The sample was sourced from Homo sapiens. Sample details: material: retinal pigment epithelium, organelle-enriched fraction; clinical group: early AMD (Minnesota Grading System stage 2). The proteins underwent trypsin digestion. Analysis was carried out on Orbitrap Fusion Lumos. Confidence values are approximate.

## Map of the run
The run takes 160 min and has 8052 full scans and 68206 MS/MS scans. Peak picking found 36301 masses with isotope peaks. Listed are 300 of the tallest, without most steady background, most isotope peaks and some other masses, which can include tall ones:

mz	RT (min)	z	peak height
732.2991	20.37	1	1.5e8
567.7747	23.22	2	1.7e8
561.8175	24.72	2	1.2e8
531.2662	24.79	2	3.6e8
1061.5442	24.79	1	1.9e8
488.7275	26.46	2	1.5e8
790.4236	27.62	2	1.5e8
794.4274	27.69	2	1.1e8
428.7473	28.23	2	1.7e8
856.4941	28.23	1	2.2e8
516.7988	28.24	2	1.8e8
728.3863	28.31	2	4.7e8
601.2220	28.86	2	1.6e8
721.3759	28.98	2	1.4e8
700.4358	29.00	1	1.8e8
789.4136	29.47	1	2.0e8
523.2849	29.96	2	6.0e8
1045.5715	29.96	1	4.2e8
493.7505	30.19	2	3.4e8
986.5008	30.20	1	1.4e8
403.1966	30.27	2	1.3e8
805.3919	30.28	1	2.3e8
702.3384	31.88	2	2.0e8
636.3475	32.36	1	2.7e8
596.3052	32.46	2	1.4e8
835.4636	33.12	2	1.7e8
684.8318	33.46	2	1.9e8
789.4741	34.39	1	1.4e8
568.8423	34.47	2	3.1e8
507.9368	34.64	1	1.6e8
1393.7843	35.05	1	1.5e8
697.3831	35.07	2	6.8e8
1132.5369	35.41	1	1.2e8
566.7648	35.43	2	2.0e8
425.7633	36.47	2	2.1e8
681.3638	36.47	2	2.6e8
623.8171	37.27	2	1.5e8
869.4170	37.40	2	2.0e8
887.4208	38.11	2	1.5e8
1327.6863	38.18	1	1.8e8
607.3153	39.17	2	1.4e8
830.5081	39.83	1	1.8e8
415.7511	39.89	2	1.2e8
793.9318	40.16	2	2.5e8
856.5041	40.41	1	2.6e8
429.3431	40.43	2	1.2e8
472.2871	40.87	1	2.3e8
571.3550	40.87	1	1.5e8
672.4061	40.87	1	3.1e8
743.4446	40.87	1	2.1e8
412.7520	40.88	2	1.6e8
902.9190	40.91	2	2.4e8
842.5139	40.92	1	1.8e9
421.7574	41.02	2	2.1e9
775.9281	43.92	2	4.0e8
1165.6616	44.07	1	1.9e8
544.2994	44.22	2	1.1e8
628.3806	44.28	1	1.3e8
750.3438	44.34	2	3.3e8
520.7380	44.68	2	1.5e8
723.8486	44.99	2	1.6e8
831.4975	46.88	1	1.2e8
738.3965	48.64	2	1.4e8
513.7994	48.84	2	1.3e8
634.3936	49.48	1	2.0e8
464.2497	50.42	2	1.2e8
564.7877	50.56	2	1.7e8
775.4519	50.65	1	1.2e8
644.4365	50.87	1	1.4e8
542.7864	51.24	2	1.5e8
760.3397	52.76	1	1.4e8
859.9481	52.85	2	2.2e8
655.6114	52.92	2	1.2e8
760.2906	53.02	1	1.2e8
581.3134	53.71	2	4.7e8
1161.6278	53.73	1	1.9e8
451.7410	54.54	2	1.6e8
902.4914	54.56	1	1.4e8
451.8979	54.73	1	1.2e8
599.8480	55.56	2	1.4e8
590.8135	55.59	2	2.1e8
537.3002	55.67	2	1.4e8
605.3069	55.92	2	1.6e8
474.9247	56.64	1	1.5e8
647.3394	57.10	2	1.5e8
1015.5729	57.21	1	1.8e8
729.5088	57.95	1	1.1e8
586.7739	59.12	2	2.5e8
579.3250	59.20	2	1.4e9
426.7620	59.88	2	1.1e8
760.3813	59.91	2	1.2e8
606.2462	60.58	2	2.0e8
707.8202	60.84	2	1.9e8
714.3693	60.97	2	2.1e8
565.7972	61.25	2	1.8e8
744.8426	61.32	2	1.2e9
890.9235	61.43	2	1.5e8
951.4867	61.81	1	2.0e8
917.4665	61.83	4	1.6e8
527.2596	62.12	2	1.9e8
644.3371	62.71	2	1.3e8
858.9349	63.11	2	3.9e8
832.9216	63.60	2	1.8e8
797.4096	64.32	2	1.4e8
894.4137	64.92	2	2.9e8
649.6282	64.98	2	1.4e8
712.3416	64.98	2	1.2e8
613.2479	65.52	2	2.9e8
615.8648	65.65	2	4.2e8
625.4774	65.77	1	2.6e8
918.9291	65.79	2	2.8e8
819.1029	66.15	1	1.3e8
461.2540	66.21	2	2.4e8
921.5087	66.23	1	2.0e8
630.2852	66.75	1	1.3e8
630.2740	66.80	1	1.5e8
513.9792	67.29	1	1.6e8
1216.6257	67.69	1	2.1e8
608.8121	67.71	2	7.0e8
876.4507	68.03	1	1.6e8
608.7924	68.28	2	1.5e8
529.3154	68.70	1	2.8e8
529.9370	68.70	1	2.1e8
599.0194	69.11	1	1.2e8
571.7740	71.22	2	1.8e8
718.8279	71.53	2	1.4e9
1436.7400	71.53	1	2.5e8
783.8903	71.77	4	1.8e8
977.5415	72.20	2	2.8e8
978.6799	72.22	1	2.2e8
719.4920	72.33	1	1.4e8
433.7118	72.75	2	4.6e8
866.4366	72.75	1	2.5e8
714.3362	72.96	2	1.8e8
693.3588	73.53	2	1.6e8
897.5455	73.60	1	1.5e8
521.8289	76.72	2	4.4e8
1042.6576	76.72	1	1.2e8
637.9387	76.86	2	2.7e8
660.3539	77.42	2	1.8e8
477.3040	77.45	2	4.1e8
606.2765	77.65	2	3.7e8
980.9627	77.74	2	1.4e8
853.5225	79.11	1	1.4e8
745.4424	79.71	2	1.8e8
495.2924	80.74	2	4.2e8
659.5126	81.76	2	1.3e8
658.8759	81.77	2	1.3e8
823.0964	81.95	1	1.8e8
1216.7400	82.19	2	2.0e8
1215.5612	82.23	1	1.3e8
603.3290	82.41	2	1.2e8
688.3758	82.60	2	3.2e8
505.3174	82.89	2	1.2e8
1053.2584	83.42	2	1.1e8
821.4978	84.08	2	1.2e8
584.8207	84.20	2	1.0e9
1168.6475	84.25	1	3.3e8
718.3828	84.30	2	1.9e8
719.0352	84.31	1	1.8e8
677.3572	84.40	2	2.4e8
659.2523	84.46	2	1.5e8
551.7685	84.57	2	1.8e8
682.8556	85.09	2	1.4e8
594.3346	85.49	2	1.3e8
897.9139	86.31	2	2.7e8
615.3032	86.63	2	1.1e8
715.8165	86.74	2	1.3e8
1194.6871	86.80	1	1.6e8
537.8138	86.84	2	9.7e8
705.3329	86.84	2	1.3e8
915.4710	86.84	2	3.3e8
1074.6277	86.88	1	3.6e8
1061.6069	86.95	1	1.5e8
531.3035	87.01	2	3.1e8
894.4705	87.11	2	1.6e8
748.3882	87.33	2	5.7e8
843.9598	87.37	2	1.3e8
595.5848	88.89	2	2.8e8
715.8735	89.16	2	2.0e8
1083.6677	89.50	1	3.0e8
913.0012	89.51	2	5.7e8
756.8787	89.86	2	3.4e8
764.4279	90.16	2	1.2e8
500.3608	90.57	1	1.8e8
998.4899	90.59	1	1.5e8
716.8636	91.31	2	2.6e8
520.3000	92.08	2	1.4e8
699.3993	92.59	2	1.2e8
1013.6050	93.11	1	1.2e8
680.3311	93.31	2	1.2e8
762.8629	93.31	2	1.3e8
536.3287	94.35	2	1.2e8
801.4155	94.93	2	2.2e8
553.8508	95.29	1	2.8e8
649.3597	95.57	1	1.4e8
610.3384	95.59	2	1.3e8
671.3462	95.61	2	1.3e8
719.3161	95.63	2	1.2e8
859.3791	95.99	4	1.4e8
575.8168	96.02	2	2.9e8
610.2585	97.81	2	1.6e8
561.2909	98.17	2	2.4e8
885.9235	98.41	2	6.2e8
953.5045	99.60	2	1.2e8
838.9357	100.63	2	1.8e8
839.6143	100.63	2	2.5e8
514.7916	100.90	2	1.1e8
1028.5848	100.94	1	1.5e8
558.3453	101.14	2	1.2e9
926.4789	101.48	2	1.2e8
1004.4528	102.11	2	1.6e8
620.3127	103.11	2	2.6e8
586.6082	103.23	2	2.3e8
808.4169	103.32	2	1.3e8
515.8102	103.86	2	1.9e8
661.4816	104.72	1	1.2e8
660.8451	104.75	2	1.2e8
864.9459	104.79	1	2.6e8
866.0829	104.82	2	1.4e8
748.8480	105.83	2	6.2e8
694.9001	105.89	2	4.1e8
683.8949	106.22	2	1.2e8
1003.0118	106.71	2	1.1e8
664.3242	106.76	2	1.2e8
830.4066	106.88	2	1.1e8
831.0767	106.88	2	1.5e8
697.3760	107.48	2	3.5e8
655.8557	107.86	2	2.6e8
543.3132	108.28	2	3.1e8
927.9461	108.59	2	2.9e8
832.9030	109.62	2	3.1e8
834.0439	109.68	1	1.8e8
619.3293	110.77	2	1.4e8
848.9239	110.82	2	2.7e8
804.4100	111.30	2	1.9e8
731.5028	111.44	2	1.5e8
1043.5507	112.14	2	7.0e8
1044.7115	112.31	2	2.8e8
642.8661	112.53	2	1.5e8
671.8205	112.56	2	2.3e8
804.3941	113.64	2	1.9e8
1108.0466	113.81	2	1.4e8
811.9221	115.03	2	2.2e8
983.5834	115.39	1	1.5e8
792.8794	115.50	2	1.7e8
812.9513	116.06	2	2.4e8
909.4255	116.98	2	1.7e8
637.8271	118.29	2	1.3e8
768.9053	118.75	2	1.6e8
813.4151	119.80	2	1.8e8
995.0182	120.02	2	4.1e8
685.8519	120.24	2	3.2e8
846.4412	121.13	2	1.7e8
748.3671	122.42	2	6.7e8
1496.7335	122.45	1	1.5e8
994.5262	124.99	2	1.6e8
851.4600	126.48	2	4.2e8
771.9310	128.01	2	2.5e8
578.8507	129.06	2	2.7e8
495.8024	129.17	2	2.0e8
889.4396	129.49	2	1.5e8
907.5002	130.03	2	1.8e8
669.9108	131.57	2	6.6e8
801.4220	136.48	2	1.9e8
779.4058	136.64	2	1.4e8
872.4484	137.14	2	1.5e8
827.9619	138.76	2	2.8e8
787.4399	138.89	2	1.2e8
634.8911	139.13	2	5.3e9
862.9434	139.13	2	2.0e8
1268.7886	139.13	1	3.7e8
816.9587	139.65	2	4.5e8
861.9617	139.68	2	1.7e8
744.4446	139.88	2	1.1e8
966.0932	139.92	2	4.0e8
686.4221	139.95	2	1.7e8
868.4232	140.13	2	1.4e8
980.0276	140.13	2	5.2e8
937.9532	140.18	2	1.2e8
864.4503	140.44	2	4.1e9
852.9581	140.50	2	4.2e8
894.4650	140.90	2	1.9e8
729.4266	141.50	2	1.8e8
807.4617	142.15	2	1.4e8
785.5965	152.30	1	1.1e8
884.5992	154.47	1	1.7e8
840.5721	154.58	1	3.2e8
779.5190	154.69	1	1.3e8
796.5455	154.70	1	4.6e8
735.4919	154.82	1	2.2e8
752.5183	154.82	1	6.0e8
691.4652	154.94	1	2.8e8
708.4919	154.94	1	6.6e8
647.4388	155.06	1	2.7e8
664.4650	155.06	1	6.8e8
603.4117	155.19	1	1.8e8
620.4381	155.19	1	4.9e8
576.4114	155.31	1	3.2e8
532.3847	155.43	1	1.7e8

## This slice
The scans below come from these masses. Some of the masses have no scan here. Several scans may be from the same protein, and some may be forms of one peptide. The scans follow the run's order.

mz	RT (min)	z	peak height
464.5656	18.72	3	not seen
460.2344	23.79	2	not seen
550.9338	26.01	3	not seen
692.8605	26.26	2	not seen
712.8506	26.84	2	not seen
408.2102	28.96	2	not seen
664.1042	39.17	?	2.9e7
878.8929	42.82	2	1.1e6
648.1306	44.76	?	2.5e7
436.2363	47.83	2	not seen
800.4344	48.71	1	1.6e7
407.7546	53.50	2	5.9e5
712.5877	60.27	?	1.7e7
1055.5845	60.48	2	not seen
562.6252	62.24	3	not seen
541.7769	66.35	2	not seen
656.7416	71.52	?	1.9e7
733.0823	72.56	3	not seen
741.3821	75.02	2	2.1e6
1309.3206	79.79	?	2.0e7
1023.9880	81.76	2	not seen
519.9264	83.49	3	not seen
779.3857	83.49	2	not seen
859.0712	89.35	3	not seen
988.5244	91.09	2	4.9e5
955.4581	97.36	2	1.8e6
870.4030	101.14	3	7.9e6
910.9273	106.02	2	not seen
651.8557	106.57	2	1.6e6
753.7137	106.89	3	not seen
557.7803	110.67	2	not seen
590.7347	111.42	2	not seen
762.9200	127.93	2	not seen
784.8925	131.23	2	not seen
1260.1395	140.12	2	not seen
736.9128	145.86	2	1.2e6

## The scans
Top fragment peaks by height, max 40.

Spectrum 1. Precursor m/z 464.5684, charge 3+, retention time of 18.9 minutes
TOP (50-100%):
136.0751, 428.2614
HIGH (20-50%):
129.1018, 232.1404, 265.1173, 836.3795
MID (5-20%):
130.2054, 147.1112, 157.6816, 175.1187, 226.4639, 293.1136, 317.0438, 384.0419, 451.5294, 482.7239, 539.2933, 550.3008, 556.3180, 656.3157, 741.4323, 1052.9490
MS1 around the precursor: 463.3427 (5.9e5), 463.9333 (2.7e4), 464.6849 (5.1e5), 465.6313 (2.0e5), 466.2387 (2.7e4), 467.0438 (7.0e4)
Interpretation: YEDKDGKQPVGR
Conf.: firm, 99%
Ion assignments:
immonium Y 136.0751
y1 175.1187
y2 232.1404
a2 265.1173
b2 293.1136
y4 428.2614
b8 2+ 482.7239
y5-NH3 539.2933
y10 2+ 550.3008
y5 556.3180
y7 741.4323
b7 836.3795

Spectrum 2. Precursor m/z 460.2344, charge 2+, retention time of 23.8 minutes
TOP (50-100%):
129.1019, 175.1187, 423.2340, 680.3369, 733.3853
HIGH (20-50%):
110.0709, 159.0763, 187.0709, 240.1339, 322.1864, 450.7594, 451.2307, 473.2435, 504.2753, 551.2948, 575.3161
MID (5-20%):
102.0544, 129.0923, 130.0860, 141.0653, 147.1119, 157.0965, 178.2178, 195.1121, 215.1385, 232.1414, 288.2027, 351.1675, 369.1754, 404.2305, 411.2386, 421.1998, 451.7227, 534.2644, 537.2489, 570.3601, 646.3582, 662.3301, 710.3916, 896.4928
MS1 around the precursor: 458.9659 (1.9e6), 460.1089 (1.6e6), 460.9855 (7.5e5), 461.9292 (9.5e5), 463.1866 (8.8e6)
Interpretation: (pyro)-QKEQTFR
Conf.: firm, 99%
Ion assignments:
immonium E 102.0544
y1 175.1187
b2 240.1339
y2 322.1864
b3-H2O 351.1675
b3 369.1754
y3 423.2340
precursor-H2O 2+ 451.2307
precursor-NH3 2+ 451.7227
y4-NH3 534.2644
y4 551.2948
y5-H2O 662.3301
y5 680.3369

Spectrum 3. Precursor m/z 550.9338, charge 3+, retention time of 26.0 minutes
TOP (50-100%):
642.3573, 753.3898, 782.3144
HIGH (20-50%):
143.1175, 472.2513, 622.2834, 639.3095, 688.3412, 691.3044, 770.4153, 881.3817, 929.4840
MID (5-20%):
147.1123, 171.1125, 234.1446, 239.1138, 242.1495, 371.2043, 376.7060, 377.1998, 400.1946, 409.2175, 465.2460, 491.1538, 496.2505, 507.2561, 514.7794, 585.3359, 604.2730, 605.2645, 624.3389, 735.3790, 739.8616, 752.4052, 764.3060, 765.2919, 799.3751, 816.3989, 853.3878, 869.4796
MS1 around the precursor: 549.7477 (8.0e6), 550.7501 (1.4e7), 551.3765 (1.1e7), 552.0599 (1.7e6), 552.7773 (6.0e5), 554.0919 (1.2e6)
Interpretation: KYNTDC(cam)VQGLTHSK
Conf.: firm, 99%
Ion assignments:
int. GL-CO 143.1175
y1 147.1123
int. GL 171.1125
y2 234.1446
int. TH 239.1138
y3 371.2043
y7-H2O 2+ 376.7060
y7-NH3 2+ 377.1998
int. GLTH 409.2175
y4 472.2513
int. NTDC(cam) 491.1538
b4 507.2561
y5 585.3359
b5-H2O 604.2730
b5 622.2834
y6 642.3573
y7-H2O 752.4052
y7-NH3 753.3898
b6-H2O 764.3060
b6-NH3 765.2919
y7 770.4153
b6 782.3144
a7 853.3878
y8 869.4796
b7 881.3817

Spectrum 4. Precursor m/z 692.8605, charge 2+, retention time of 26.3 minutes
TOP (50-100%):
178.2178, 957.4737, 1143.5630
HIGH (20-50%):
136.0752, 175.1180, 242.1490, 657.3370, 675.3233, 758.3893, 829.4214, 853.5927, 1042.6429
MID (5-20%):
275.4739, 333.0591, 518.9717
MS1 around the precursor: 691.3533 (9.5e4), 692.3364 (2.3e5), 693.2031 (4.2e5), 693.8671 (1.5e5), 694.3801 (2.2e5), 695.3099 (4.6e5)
Interpretation: LQSVQATGPSSPGR
Conf.: good, 90%
Ion assignments:
y1 175.1180
b2 242.1490
y7 657.3370
y8 758.3893
y9 829.4214
y10 957.4737
y12 1143.5630

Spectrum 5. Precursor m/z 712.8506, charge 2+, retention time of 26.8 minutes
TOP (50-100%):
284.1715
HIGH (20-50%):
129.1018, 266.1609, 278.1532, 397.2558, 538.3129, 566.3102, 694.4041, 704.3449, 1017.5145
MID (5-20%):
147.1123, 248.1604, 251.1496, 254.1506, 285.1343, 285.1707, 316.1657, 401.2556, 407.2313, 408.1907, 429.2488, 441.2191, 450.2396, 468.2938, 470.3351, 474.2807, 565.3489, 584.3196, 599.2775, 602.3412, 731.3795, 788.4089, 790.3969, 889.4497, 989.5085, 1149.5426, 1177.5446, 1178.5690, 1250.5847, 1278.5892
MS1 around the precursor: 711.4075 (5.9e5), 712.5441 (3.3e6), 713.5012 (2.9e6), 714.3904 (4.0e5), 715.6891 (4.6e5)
Interpretation: RFGIQEGTQC(cam)TK
Conf.: firm, 99%
Ion assignments:
y1-H2O 129.1018
y1 147.1123
y2 248.1604
y3 408.1907
b4 474.2807
b5-H2O 584.3196
b5 602.3412
precursor-NH3 2+ 704.3449
b6 731.3795
b7 788.4089
b8 889.4497
b9 1017.5145
a10 1149.5426
b10 1177.5446
y11-H2O 1250.5847
b11 1278.5892

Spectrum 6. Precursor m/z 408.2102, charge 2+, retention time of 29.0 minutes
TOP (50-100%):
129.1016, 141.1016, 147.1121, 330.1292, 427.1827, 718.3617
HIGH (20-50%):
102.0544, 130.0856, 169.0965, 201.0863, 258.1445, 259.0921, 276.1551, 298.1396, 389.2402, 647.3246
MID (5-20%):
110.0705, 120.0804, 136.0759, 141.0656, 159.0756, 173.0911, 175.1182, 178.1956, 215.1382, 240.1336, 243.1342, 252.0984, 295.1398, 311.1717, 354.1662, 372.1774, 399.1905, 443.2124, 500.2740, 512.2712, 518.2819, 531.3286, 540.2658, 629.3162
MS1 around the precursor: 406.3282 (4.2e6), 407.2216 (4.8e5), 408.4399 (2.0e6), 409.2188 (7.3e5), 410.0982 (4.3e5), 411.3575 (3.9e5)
Interpretation: PAEEELK
Conf.: fair, 80%
Ion assignments:
immonium E 102.0544
y1-H2O 129.1016
y1-NH3 130.0856
a2 141.1016
y1 147.1121
b2 169.0965
int. AE-CO 173.0911
int. AE 201.0863
int. EL-CO 215.1382
int. EL 243.1342
int. EE 259.0921
b3 298.1396
int. AEE 330.1292
int. EEL-H2O 354.1662
int. EEL 372.1774
y3 389.2402
a4 399.1905
b4 427.1827
y4-H2O 500.2740
y4 518.2819
y5-H2O 629.3162
y5 647.3246
y6 718.3617

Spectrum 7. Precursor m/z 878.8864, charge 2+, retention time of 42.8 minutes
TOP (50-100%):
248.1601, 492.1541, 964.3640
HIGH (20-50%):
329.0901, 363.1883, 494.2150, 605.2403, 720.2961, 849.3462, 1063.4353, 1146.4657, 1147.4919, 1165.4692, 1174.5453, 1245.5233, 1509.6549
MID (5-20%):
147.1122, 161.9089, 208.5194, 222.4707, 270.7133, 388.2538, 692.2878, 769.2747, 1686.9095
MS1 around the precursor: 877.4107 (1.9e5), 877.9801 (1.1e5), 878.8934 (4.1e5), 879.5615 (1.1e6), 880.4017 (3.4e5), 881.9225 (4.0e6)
Interpretation: (pyro)-QGSPTEHEDVTVMDTK
Conf.: firm, 99%
Ion assignments:
y1 147.1122
y2 248.1601
y3 363.1883
b7 720.2961
b8 849.3462
b9 964.3640
b10 1063.4353
b11-H2O 1146.4657
y10 1174.5453

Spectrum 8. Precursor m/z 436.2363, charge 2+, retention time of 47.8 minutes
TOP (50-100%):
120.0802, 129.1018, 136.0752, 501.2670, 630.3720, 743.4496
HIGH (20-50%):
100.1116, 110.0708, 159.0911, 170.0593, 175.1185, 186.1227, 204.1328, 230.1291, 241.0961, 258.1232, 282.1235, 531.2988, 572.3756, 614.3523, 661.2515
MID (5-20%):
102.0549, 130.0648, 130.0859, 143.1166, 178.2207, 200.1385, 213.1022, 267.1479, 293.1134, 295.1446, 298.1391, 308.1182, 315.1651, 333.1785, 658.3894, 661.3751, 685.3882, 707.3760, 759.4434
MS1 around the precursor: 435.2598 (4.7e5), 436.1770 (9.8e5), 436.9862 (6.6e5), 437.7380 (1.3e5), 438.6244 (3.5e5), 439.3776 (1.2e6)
Interpretation: WAIPAEGK
Conf.: firm, 99%
Ion assignments:
immonium E 102.0549
y1-H2O 129.1018
y1-NH3 130.0859
immonium W 159.0911
y2-H2O 186.1227
y2 204.1328
a2 230.1291
b2 258.1232
int. PAE 298.1391
y3-H2O 315.1651
y3 333.1785
y5 501.2670
y6 614.3523
y7 685.3882

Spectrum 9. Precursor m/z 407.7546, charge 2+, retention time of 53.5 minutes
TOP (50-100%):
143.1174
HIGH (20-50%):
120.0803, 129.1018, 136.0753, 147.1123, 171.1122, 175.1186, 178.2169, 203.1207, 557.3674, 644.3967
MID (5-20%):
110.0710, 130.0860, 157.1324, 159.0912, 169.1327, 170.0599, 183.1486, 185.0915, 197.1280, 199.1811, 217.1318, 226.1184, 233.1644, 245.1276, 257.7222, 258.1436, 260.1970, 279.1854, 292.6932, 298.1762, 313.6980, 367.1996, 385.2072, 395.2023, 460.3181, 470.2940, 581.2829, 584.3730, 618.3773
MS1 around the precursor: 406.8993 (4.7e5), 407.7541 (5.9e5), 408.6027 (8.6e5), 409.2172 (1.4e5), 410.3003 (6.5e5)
Interpretation: GLSPSLLK
Conf.: fair, 80%
Ion assignments:
y1-H2O 129.1018
y1-NH3 130.0860
a2 143.1174
y1 147.1123
b2 171.1122
int. SP 185.0915
b3 258.1436
y2 260.1970
y5 2+ 279.1854
int. LSP 298.1762
y6-H2O 2+ 313.6980
int. LSPS 385.2072
y4 460.3181
y5 557.3674
y6 644.3967

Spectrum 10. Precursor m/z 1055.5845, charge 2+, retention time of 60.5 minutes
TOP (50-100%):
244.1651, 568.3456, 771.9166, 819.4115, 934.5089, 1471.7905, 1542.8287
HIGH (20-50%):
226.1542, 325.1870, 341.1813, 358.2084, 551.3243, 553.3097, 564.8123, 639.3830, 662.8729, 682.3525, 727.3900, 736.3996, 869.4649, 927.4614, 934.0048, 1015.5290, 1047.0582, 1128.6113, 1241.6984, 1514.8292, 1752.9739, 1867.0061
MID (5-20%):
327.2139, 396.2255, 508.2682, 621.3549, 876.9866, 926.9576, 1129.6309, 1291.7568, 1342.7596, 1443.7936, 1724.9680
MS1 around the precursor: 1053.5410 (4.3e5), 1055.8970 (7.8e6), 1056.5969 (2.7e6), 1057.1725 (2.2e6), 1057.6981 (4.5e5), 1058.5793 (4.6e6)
Interpretation: RVAPEEHPVLLTEAPLNPK
Conf.: firm, 99%
Ion assignments:
y2-H2O 226.1542
y2 244.1651
int. PLN 325.1870
b3 327.2139
y3-NH3 341.1813
y3 358.2084
int. APLN 396.2255
b9 2+ 508.2682
y5-NH3 551.3243
b5 553.3097
b10 2+ 564.8123
y5 568.3456
b11 2+ 621.3549
y6 639.3830
b12-H2O 2+ 662.8729
b6 682.3525
b13-H2O 2+ 727.3900
b13 2+ 736.3996
b14 2+ 771.9166
b7 819.4115
y8 869.4649
b16 2+ 876.9866
b17 2+ 934.0048
b17 2+ isotope 934.5089
b9 1015.5290
b10 1128.6113
b11 1241.6984
y12 1291.7568
b12 1342.7596
a13 1443.7936
b13 1471.7905
a14 1514.8292
b14 1542.8287
a16 1724.9680
b16 1752.9739
b17 1867.0061

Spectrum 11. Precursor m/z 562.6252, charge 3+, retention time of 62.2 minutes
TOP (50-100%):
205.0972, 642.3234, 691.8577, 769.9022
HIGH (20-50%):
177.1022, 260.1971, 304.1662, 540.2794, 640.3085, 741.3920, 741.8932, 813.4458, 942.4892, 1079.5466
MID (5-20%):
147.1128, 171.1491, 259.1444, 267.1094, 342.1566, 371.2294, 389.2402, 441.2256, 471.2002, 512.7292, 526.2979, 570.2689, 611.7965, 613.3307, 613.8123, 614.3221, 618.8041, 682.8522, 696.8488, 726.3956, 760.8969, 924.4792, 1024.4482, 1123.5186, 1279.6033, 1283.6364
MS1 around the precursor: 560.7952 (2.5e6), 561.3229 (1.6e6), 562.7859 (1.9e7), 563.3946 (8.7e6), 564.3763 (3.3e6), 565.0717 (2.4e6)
Interpretation: FGVVGFHESLSHELK
Conf.: firm, 99%
Ion assignments:
y1 147.1128
a2 177.1022
b2 205.0972
y2 260.1971
int. HE 267.1094
b3 304.1662
int. GFH 342.1566
y3-H2O 371.2294
y3 389.2402
int. VGFH 441.2256
int. GFHE 471.2002
y4 526.2979
y9 2+ 540.2794
y5 613.3307
y10 2+ 613.8123
b12-H2O 2+ 640.3085
y11 2+ 642.3234
y12-H2O 2+ 682.8522
y12 2+ 691.8577
y13 2+ 741.3920
y13 2+ isotope 741.8932
y14-H2O 2+ 760.8969
y14 2+ 769.9022
y7 813.4458
y8-H2O 924.4792
y8 942.4892
y9 1079.5466
y11 1283.6364

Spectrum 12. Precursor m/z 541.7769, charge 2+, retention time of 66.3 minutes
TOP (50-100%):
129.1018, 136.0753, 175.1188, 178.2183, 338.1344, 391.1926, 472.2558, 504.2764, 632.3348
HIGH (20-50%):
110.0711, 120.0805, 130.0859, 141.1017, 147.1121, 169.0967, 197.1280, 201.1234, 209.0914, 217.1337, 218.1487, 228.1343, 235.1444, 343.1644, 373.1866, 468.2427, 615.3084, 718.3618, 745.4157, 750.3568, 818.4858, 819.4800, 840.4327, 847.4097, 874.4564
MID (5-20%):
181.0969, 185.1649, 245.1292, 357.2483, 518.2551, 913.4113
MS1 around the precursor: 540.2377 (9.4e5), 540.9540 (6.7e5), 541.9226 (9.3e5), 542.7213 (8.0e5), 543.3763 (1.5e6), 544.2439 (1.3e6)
Interpretation: (pyro)-QPELQISER
Conf.: firm, 99%
Ion assignments:
y1 175.1188
a2 181.0969
b2 209.0914
b3 338.1344
y3 391.1926
int. PELQ 468.2427
y4 504.2764
y5-NH3 615.3084
y5 632.3348
y6 745.4157
y7 874.4564

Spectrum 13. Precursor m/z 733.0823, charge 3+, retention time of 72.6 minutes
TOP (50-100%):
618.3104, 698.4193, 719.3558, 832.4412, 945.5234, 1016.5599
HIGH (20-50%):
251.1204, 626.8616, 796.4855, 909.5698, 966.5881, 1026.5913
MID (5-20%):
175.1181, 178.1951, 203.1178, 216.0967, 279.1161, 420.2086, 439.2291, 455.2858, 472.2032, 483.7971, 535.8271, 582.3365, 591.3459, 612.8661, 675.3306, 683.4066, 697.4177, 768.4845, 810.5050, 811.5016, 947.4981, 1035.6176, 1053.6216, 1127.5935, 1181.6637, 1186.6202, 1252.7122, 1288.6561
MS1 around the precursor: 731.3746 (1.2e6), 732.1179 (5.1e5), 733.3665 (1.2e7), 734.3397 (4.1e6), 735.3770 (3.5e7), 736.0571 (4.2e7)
Interpretation: AKRPLMVLGSQALLTPTSADK
Conf.: firm, 99%
Ion assignments:
int. SQ 216.0967
y4 420.2086
b8 2+ 455.2858
int. PTSAD 472.2032
b9 2+ 483.7971
b11-H2O 2+ 582.3365
b11 2+ 591.3459
y6 618.3104
b12 2+ 626.8616
b13 2+ 683.4066
b6 697.4177
y7 719.3558
a7 768.4845
b7 796.4855
y8 832.4412
b8 909.5698
y9 945.5234
b9 966.5881
y10 1016.5599
b10-H2O 1035.6176
b10 1053.6216
y11-NH3 1127.5935
b12 1252.7122
y13 1288.6561

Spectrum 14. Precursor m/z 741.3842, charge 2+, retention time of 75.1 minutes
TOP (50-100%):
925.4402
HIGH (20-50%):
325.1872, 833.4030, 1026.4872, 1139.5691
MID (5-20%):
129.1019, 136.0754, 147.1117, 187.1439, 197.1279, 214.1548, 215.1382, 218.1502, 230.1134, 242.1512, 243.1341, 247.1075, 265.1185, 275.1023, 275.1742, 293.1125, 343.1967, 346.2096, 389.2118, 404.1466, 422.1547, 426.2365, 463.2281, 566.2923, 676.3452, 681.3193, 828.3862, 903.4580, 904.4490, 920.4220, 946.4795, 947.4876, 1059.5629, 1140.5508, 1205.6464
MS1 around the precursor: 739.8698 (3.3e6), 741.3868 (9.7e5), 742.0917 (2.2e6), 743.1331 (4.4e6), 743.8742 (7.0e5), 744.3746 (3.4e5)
Interpretation: ITQLTPFN(deam)GYAGAK
Conf.: firm, 99%
Ion assignments:
y1-H2O 129.1019
immonium Y 136.0754
y1 147.1117
a2 187.1439
b2-H2O 197.1279
int. QL-CO 214.1548
b2 215.1382
y2 218.1502
int. TQ 230.1134
int. QL 242.1512
y3 275.1742
b3-H2O 325.1872
b3 343.1967
y4 346.2096
y9 2+ 463.2281
y6 566.2923
y7 681.3193
y8 828.3862
y9 925.4402
y10 1026.4872
y11 1139.5691

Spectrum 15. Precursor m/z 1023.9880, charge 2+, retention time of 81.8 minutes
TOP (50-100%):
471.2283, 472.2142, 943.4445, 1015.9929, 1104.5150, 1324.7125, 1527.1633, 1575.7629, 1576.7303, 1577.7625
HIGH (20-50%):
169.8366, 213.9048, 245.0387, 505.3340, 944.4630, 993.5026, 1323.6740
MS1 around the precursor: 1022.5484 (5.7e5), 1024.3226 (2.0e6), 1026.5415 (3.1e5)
Interpretation: RAEDGSVIDYELIDQD(-h2o)AR
Conf.: speculative, 35%
Ion assignments:
y4 471.2283
b4 472.2142
b9 943.4445
y9 1104.5150
y14 1575.7629
b14 1576.7303

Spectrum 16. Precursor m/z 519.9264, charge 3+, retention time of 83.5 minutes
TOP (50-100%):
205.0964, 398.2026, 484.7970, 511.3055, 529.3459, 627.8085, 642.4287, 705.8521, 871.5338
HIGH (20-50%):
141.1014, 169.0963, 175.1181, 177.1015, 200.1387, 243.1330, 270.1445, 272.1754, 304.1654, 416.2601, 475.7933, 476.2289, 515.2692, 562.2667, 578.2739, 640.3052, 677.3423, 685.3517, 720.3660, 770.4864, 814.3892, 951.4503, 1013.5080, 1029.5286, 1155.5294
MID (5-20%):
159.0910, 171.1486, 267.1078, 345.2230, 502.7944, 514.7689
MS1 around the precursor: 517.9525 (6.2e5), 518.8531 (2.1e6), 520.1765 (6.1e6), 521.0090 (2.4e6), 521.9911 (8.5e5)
Relative to scan 11, this peptide measures about 128.10 Da lighter. Shared peaks include scan 11's b2 and b3. Shifted by that mass, divided by the ion's charge: that scan's y4 to 398.2026 (y3 here), y7 to 685.3517 (y6 here), y8 to 814.3892 (y7 here), y9 to 951.4503 (y8 here), y9 2+ to 476.2289 (y8 2+ here).
Interpretation: FGVVGFHESLSHEL
Conf.: firm, 99%
Ion assignments:
a2 177.1015
b2 205.0964
y2-H2O 243.1330
int. HE 267.1078
b3 304.1654
y3 398.2026
y8 2+ 476.2289
y10 2+ 578.2739
y11 2+ 627.8085
y12 2+ 677.3423
y6 685.3517
y13 2+ 705.8521
y7 814.3892
y8 951.4503
y10 1155.5294

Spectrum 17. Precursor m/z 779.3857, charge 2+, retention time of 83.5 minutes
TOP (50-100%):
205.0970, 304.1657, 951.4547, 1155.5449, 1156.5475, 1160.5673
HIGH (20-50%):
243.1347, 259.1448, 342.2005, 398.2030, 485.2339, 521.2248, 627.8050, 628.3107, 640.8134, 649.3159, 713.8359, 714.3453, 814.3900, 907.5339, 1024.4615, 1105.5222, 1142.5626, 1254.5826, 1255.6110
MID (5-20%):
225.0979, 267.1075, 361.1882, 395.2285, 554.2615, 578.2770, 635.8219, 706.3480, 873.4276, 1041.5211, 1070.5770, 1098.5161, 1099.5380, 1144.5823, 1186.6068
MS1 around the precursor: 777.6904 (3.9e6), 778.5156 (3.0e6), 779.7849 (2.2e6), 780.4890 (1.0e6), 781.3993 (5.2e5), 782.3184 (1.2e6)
The same neutral mass as scan 16, at another charge and at about the same time. Shared peaks include scan 16's b2, b3, y3, y7, y8, y10, y10 2+ and y11 2+.
Interpretation: FGVVGFHESLSHEL
Conf.: firm, 99%
Ion assignments:
b2 205.0970
int. SH 225.0979
y2-H2O 243.1347
int. HE 267.1075
b3 304.1657
y3 398.2030
y4 485.2339
y10 2+ 578.2770
y11 2+ 627.8050
y11 2+ isotope 628.3107
b12 2+ 649.3159
b13 2+ 713.8359
y7 814.3900
b8 873.4276
y8 951.4547
y9 1098.5161
b11-H2O 1142.5626
y10 1155.5449
y10 isotope 1156.5475
b11 1160.5673

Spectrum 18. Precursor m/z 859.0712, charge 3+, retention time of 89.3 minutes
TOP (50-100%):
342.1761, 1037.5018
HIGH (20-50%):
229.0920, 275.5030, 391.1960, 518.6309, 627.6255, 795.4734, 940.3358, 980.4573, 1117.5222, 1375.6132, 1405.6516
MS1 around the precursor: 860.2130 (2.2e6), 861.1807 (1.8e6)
Interpretation: NNLC(cam)PSGSNIISNLFKEDC(cam)HQK
Conf.: tentative, 60%
Ion assignments:
b2 229.0920
b3 342.1761
y17-NH3 2+ 980.4573
y18 2+ 1037.5018
y19 2+ 1117.5222
y11 1405.6516

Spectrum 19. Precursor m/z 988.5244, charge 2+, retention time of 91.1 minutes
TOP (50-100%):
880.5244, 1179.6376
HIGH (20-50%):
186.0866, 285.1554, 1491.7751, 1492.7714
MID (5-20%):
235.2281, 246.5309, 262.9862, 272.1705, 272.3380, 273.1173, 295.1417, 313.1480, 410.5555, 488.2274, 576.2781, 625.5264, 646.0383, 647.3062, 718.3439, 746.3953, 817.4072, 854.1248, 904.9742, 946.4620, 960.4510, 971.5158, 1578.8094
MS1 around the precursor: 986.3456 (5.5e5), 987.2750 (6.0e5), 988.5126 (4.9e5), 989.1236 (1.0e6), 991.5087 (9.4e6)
Interpretation: GQVLSPSQPSDPGVLELPR
Conf.: good, 90%
Ion assignments:
b2 186.0866
y2 272.1705
b3 285.1554
int. PSQ-H2O 295.1417
int. PSQ 313.1480
y14 2+ 746.3953
y8 880.5244
y11 1179.6376
y14 1491.7751
y14 isotope 1492.7714
y15 1578.8094

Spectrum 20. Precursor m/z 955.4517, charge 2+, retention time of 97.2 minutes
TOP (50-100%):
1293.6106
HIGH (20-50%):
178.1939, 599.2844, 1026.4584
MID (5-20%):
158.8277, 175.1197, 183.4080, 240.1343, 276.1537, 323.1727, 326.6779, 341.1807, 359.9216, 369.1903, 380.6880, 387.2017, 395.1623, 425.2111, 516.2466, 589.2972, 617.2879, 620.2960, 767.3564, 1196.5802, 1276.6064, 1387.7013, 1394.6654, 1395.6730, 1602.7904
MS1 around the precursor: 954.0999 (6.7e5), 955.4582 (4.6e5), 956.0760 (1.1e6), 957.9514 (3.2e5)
Interpretation: (pyro)-QKFETPGIMQFTNEEK
Conf.: firm, 99%
Ion assignments:
b2 240.1343
y2 276.1537
b3-H2O 369.1903
b3 387.2017
b4 516.2466
a5 589.2972
b5-H2O 599.2844
b5 617.2879
y5 620.2960
y6 767.3564
y8 1026.4584
y10 1196.5802
y11-NH3 1276.6064
y11 1293.6106
y12 1394.6654
y12 isotope 1395.6730

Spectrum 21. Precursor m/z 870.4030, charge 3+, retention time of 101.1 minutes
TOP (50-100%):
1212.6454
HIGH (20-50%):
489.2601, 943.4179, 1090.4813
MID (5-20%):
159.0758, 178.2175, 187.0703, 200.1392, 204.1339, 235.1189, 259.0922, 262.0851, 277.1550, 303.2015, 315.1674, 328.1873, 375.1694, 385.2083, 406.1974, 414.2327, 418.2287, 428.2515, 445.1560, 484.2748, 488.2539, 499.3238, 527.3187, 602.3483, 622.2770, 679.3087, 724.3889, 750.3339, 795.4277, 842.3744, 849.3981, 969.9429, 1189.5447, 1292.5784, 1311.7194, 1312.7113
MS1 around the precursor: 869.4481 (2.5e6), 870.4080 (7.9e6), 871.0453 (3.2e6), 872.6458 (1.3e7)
Interpretation: GEEEILPHC(cam)NLQVFTYTC(cam)DVGK
Conf.: firm, 99%
Ion assignments:
a2 159.0758
b2 187.0703
y2 204.1339
y3 303.2015
y4 418.2287
b4 445.1560
int. PHC(cam)NL 622.2770
y6 679.3087
int. PHC(cam)NLQ 750.3339
y7 842.3744
y8 943.4179
y16 2+ 969.9429
y9 1090.4813
y10 1189.5447
b11 1292.5784

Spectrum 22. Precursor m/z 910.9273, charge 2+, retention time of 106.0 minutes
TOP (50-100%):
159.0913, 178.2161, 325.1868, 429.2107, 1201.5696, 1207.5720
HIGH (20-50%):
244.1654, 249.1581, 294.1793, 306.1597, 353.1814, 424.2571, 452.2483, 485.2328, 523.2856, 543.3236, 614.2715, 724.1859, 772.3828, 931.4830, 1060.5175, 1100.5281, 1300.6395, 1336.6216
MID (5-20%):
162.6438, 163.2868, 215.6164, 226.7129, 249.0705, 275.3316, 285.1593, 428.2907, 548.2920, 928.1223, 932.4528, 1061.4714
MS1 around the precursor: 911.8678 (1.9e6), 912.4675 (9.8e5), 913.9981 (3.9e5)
Interpretation: (pyro)-QPLYEFEDC(cam)LGGGKPK
Conf.: good, 90%
Ion assignments:
y2 244.1654
a3 294.1793
b4 485.2328
y6 543.3236
b5 614.2715
y9 931.4830
y10 1060.5175
y11 1207.5720
y12 1336.6216

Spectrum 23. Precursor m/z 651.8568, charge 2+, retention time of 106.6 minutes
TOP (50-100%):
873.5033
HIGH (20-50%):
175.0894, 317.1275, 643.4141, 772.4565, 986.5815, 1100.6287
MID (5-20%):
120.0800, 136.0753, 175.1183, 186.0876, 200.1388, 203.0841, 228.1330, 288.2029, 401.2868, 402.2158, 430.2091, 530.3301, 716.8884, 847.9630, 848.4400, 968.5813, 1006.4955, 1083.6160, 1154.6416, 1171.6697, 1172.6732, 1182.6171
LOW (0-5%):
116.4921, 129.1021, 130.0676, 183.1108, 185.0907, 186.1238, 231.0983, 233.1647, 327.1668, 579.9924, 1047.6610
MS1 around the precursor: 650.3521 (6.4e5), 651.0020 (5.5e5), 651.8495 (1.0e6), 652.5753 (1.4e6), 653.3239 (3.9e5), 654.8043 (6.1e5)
Interpretation: MANLTELELIR
Conf.: firm, 99%
Ion assignments:
a2 175.0894
y1 175.1183
int. AN 186.0876
int. NL-CO 200.1388
b2 203.0841
int. NL 228.1330
int. TE 231.0983
y2 288.2029
b3 317.1275
y3 401.2868
a4 402.2158
b4 430.2091
y4 530.3301
y5 643.4141
y6 772.4565
y7 873.5033
y8-H2O 968.5813
y8 986.5815
y9 1100.6287
y10-NH3 1154.6416
y10 1171.6697
y10 isotope 1172.6732

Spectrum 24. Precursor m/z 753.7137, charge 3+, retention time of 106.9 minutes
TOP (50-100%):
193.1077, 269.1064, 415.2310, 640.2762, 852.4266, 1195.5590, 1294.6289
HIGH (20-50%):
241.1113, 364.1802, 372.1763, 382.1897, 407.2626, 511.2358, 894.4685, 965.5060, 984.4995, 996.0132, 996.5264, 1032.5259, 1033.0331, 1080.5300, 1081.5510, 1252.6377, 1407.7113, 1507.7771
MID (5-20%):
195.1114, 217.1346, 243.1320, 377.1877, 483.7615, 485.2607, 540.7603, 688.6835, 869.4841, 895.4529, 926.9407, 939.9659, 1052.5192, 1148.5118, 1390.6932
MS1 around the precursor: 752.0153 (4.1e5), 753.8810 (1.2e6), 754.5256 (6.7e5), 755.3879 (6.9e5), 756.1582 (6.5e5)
Interpretation: HMIEEIVLVDDASERDFLK
Conf.: firm, 99%
Ion assignments:
a2 241.1113
int. IE 243.1320
b2 269.1064
b3-H2O 364.1802
int. IEE 372.1763
b6 2+ 377.1877
b3 382.1897
y3 407.2626
int. IEEI 485.2607
b4 511.2358
b5 640.2762
b7 852.4266
y7 894.4685
b16 2+ 926.9407
b8 965.5060
y17 2+ 996.0132
y9 1080.5300
y10 1195.5590
b11 1294.6289
y12-NH3 1390.6932
y12 1407.7113

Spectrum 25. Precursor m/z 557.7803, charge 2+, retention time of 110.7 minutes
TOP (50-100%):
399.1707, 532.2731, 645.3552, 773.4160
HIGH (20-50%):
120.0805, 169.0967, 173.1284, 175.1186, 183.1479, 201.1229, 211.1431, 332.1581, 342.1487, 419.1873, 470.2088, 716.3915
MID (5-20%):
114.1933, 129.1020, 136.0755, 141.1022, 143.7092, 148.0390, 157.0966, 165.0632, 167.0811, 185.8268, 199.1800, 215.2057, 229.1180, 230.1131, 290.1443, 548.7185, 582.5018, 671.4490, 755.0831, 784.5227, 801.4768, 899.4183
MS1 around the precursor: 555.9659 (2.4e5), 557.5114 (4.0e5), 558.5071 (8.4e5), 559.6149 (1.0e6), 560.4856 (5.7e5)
Interpretation: (pyro)-QMVGALLEDR
Conf.: firm, 99%
Ion assignments:
int. VG-CO 129.1020
int. VG 157.0966
y1 175.1186
y2 290.1443
b3 342.1487
b4 399.1707
y3 419.1873
b5 470.2088
y4 532.2731
y5 645.3552
y6 716.3915
y7 773.4160

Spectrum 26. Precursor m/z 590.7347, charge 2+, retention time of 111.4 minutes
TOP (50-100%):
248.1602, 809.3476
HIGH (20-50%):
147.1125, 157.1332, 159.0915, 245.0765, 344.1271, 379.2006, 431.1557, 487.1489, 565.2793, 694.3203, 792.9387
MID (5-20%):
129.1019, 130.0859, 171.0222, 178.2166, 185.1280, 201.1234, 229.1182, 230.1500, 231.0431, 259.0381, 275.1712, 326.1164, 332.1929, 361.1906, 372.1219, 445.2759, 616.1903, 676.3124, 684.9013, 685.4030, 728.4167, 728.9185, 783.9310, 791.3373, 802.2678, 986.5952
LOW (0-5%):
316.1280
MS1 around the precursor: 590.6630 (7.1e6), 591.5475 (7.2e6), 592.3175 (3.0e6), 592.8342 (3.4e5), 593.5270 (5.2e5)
Interpretation: C(pyrocam)DIDEWMTK
Conf.: fair, 75%
Ion assignments:
y1-H2O 129.1019
y1-NH3 130.0859
y1 147.1125
immonium W 159.0915
int. DI-CO 201.1234
int. DI 229.1182
y2-H2O 230.1500
a2 231.0431
int. DE 245.0765
y2 248.1602
b2 259.0381
int. EW 316.1280
a3 344.1271
y3-H2O 361.1906
b3 372.1219
y3 379.2006
int. DEW 431.1557
b4 487.1489
y4 565.2793
b5 616.1903
y5-H2O 676.3124
y5 694.3203
y6-H2O 791.3373
b6 802.2678
y6 809.3476

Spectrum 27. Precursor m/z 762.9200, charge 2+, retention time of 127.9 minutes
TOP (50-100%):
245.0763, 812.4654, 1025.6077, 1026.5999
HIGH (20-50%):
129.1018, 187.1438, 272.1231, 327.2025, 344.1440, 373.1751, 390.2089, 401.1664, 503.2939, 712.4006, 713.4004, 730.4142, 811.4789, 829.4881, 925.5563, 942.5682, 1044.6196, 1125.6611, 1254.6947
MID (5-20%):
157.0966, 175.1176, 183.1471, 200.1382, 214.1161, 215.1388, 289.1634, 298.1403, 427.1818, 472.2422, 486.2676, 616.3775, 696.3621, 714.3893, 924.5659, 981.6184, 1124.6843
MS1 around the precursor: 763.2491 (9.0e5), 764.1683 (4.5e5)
Interpretation: GVDEVT(-h2o)IVNILTNR
Conf.: good, 85%
Ion assignments:
a2 129.1018
b2 157.0966
y1 175.1176
int. LT-CO 187.1438
int. VN 214.1161
int. LT 215.1388
int. DE 245.0763
b3 272.1231
y2 289.1634
int. IVN 327.2025
int. VDE 344.1440
y3 390.2089
b4 401.1664
int. DEVT(-h2o) 427.1818
y4-NH3 486.2676
y4 503.2939
y5 616.3775
b7 696.3621
y6-H2O 712.4006
y6-NH3 713.4004
y6 730.4142
y7-H2O 811.4789
y7-NH3 812.4654
y7 829.4881
y8-H2O 924.5659
y8-NH3 925.5563
y8 942.5682
y9 1025.6077
y10 1124.6843

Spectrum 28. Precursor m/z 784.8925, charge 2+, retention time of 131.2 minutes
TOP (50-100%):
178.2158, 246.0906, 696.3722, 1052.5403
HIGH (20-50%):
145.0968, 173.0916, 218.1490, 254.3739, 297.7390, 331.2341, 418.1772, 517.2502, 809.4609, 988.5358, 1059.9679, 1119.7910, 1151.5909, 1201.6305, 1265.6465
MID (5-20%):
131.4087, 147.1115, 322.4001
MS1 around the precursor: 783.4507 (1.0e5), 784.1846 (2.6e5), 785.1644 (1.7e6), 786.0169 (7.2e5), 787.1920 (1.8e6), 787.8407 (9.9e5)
Interpretation: TAMNVNEIFM(ox)AIAK
Conf.: firm, 99%
Ion assignments:
a2 145.0968
y1 147.1115
b2 173.0916
y2 218.1490
int. MN 246.0906
y3 331.2341
b4 418.1772
b5 517.2502
y6 696.3722
y7 809.4609
y9-CH4SO 988.5358
y9 1052.5403
y10 1151.5909
y11 1265.6465

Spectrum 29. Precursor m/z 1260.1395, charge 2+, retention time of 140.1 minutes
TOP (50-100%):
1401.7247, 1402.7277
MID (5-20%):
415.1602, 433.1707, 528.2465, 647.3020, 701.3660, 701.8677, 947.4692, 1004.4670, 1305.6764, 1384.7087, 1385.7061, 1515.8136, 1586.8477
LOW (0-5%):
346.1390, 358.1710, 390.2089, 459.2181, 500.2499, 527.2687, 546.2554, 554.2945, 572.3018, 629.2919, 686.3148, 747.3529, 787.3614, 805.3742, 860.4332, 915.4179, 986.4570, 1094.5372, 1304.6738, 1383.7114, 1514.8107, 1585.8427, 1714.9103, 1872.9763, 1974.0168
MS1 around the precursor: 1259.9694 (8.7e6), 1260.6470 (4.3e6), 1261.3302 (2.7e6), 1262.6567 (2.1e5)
Interpretation: GDEKIKGFIWDLITPTEDGQTR
Conf.: tentative, 60%
Ion assignments:
b12 2+ 701.8677
y9-H2O 986.4570
y9 1004.4670
b12-H2O 1384.7087
b12-NH3 1385.7061
b12 1402.7277
b13 1515.8136

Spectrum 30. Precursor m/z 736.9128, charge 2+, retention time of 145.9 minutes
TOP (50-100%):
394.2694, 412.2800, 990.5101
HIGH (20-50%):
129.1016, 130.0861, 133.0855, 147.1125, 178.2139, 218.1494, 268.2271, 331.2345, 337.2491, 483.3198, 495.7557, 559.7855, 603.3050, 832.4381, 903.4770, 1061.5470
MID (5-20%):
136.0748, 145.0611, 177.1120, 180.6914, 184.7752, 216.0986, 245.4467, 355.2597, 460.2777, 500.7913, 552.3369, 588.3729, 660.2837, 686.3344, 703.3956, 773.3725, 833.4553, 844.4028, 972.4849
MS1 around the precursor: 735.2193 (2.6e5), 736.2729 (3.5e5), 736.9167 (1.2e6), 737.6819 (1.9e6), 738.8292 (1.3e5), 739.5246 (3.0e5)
Interpretation: no confident match

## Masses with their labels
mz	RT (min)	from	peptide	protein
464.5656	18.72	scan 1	YEDKDGKQPVGR	AKR7A2 (or a close relative)
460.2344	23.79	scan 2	(pyro)-QKEQTFR	ILVBL
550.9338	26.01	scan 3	KYNTDC(cam)VQGLTHSK	ATP1A3
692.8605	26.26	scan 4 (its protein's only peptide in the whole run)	LQSVQATGPSSPGR	MCC (rests on one peptide)
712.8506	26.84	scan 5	RFGIQEGTQC(cam)TK	COLEC12
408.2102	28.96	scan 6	PAEEELK (uncertain)	-
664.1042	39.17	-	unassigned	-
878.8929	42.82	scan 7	(pyro)-QGSPTEHEDVTVMDTK	ITPR2
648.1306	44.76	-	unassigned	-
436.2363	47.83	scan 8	WAIPAEGK	SLC25A19
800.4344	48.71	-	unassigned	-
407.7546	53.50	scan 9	GLSPSLLK (uncertain)	SLC25A19, if the peptide is right
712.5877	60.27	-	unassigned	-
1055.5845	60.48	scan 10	RVAPEEHPVLLTEAPLNPK	ACTG1 (or a close relative)
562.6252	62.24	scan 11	FGVVGFHESLSHELK	RDH10
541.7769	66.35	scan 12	(pyro)-QPELQISER	SAMHD1
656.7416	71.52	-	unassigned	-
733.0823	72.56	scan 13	AKRPLMVLGSQALLTPTSADK	ILVBL
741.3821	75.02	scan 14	ITQLTPFN(deam)GYAGAK	SLC27A2
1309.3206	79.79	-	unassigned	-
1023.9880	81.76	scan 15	RAEDGSVIDYELIDQD(-h2o)AR (only a guess)	ANXA2, if the peptide is right
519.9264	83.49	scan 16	FGVVGFHESLSHEL	RDH10
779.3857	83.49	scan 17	FGVVGFHESLSHEL	RDH10
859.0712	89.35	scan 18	NNLC(cam)PSGSNIISNLFKEDC(cam)HQK (uncertain)	CD81, if the peptide is right
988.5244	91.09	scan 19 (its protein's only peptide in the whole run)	GQVLSPSQPSDPGVLELPR	SIGLEC10 (rests on one peptide)
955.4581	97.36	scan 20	(pyro)-QKFETPGIMQFTNEEK	OGDH
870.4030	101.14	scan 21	GEEEILPHC(cam)NLQVFTYTC(cam)DVGK	RDH10
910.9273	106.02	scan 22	(pyro)-QPLYEFEDC(cam)LGGGKPK	ATG7
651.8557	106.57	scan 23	MANLTELELIR	LRRC8A
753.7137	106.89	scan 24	HMIEEIVLVDDASERDFLK	GALNT1
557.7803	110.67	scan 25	(pyro)-QMVGALLEDR	EMC9
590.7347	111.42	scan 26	C(pyrocam)DIDEWMTK (uncertain)	RS1, if the peptide is right
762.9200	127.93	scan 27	GVDEVT(-h2o)IVNILTNR	ANXA2
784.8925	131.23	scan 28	TAMNVNEIFM(ox)AIAK	RAB5C
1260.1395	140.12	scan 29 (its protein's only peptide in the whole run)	GDEKIKGFIWDLITPTEDGQTR (uncertain)	CHD9, if the peptide is right (rests on one peptide)
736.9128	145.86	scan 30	unassigned	-

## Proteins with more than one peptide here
- Scans 2 and 13: 2 peptides of 2-hydroxyacyl-CoA lyase 2 (ILVBL, A1L0T0). These scans cover residues 283-303 and 428-434 of its 632 residues.
- Scans 11, 16, 17 and 21: 3 peptides of Retinol dehydrogenase 10 (RDH10, Q8IZV5). These scans cover residues 100-121 and 215-229 of its 341 residues.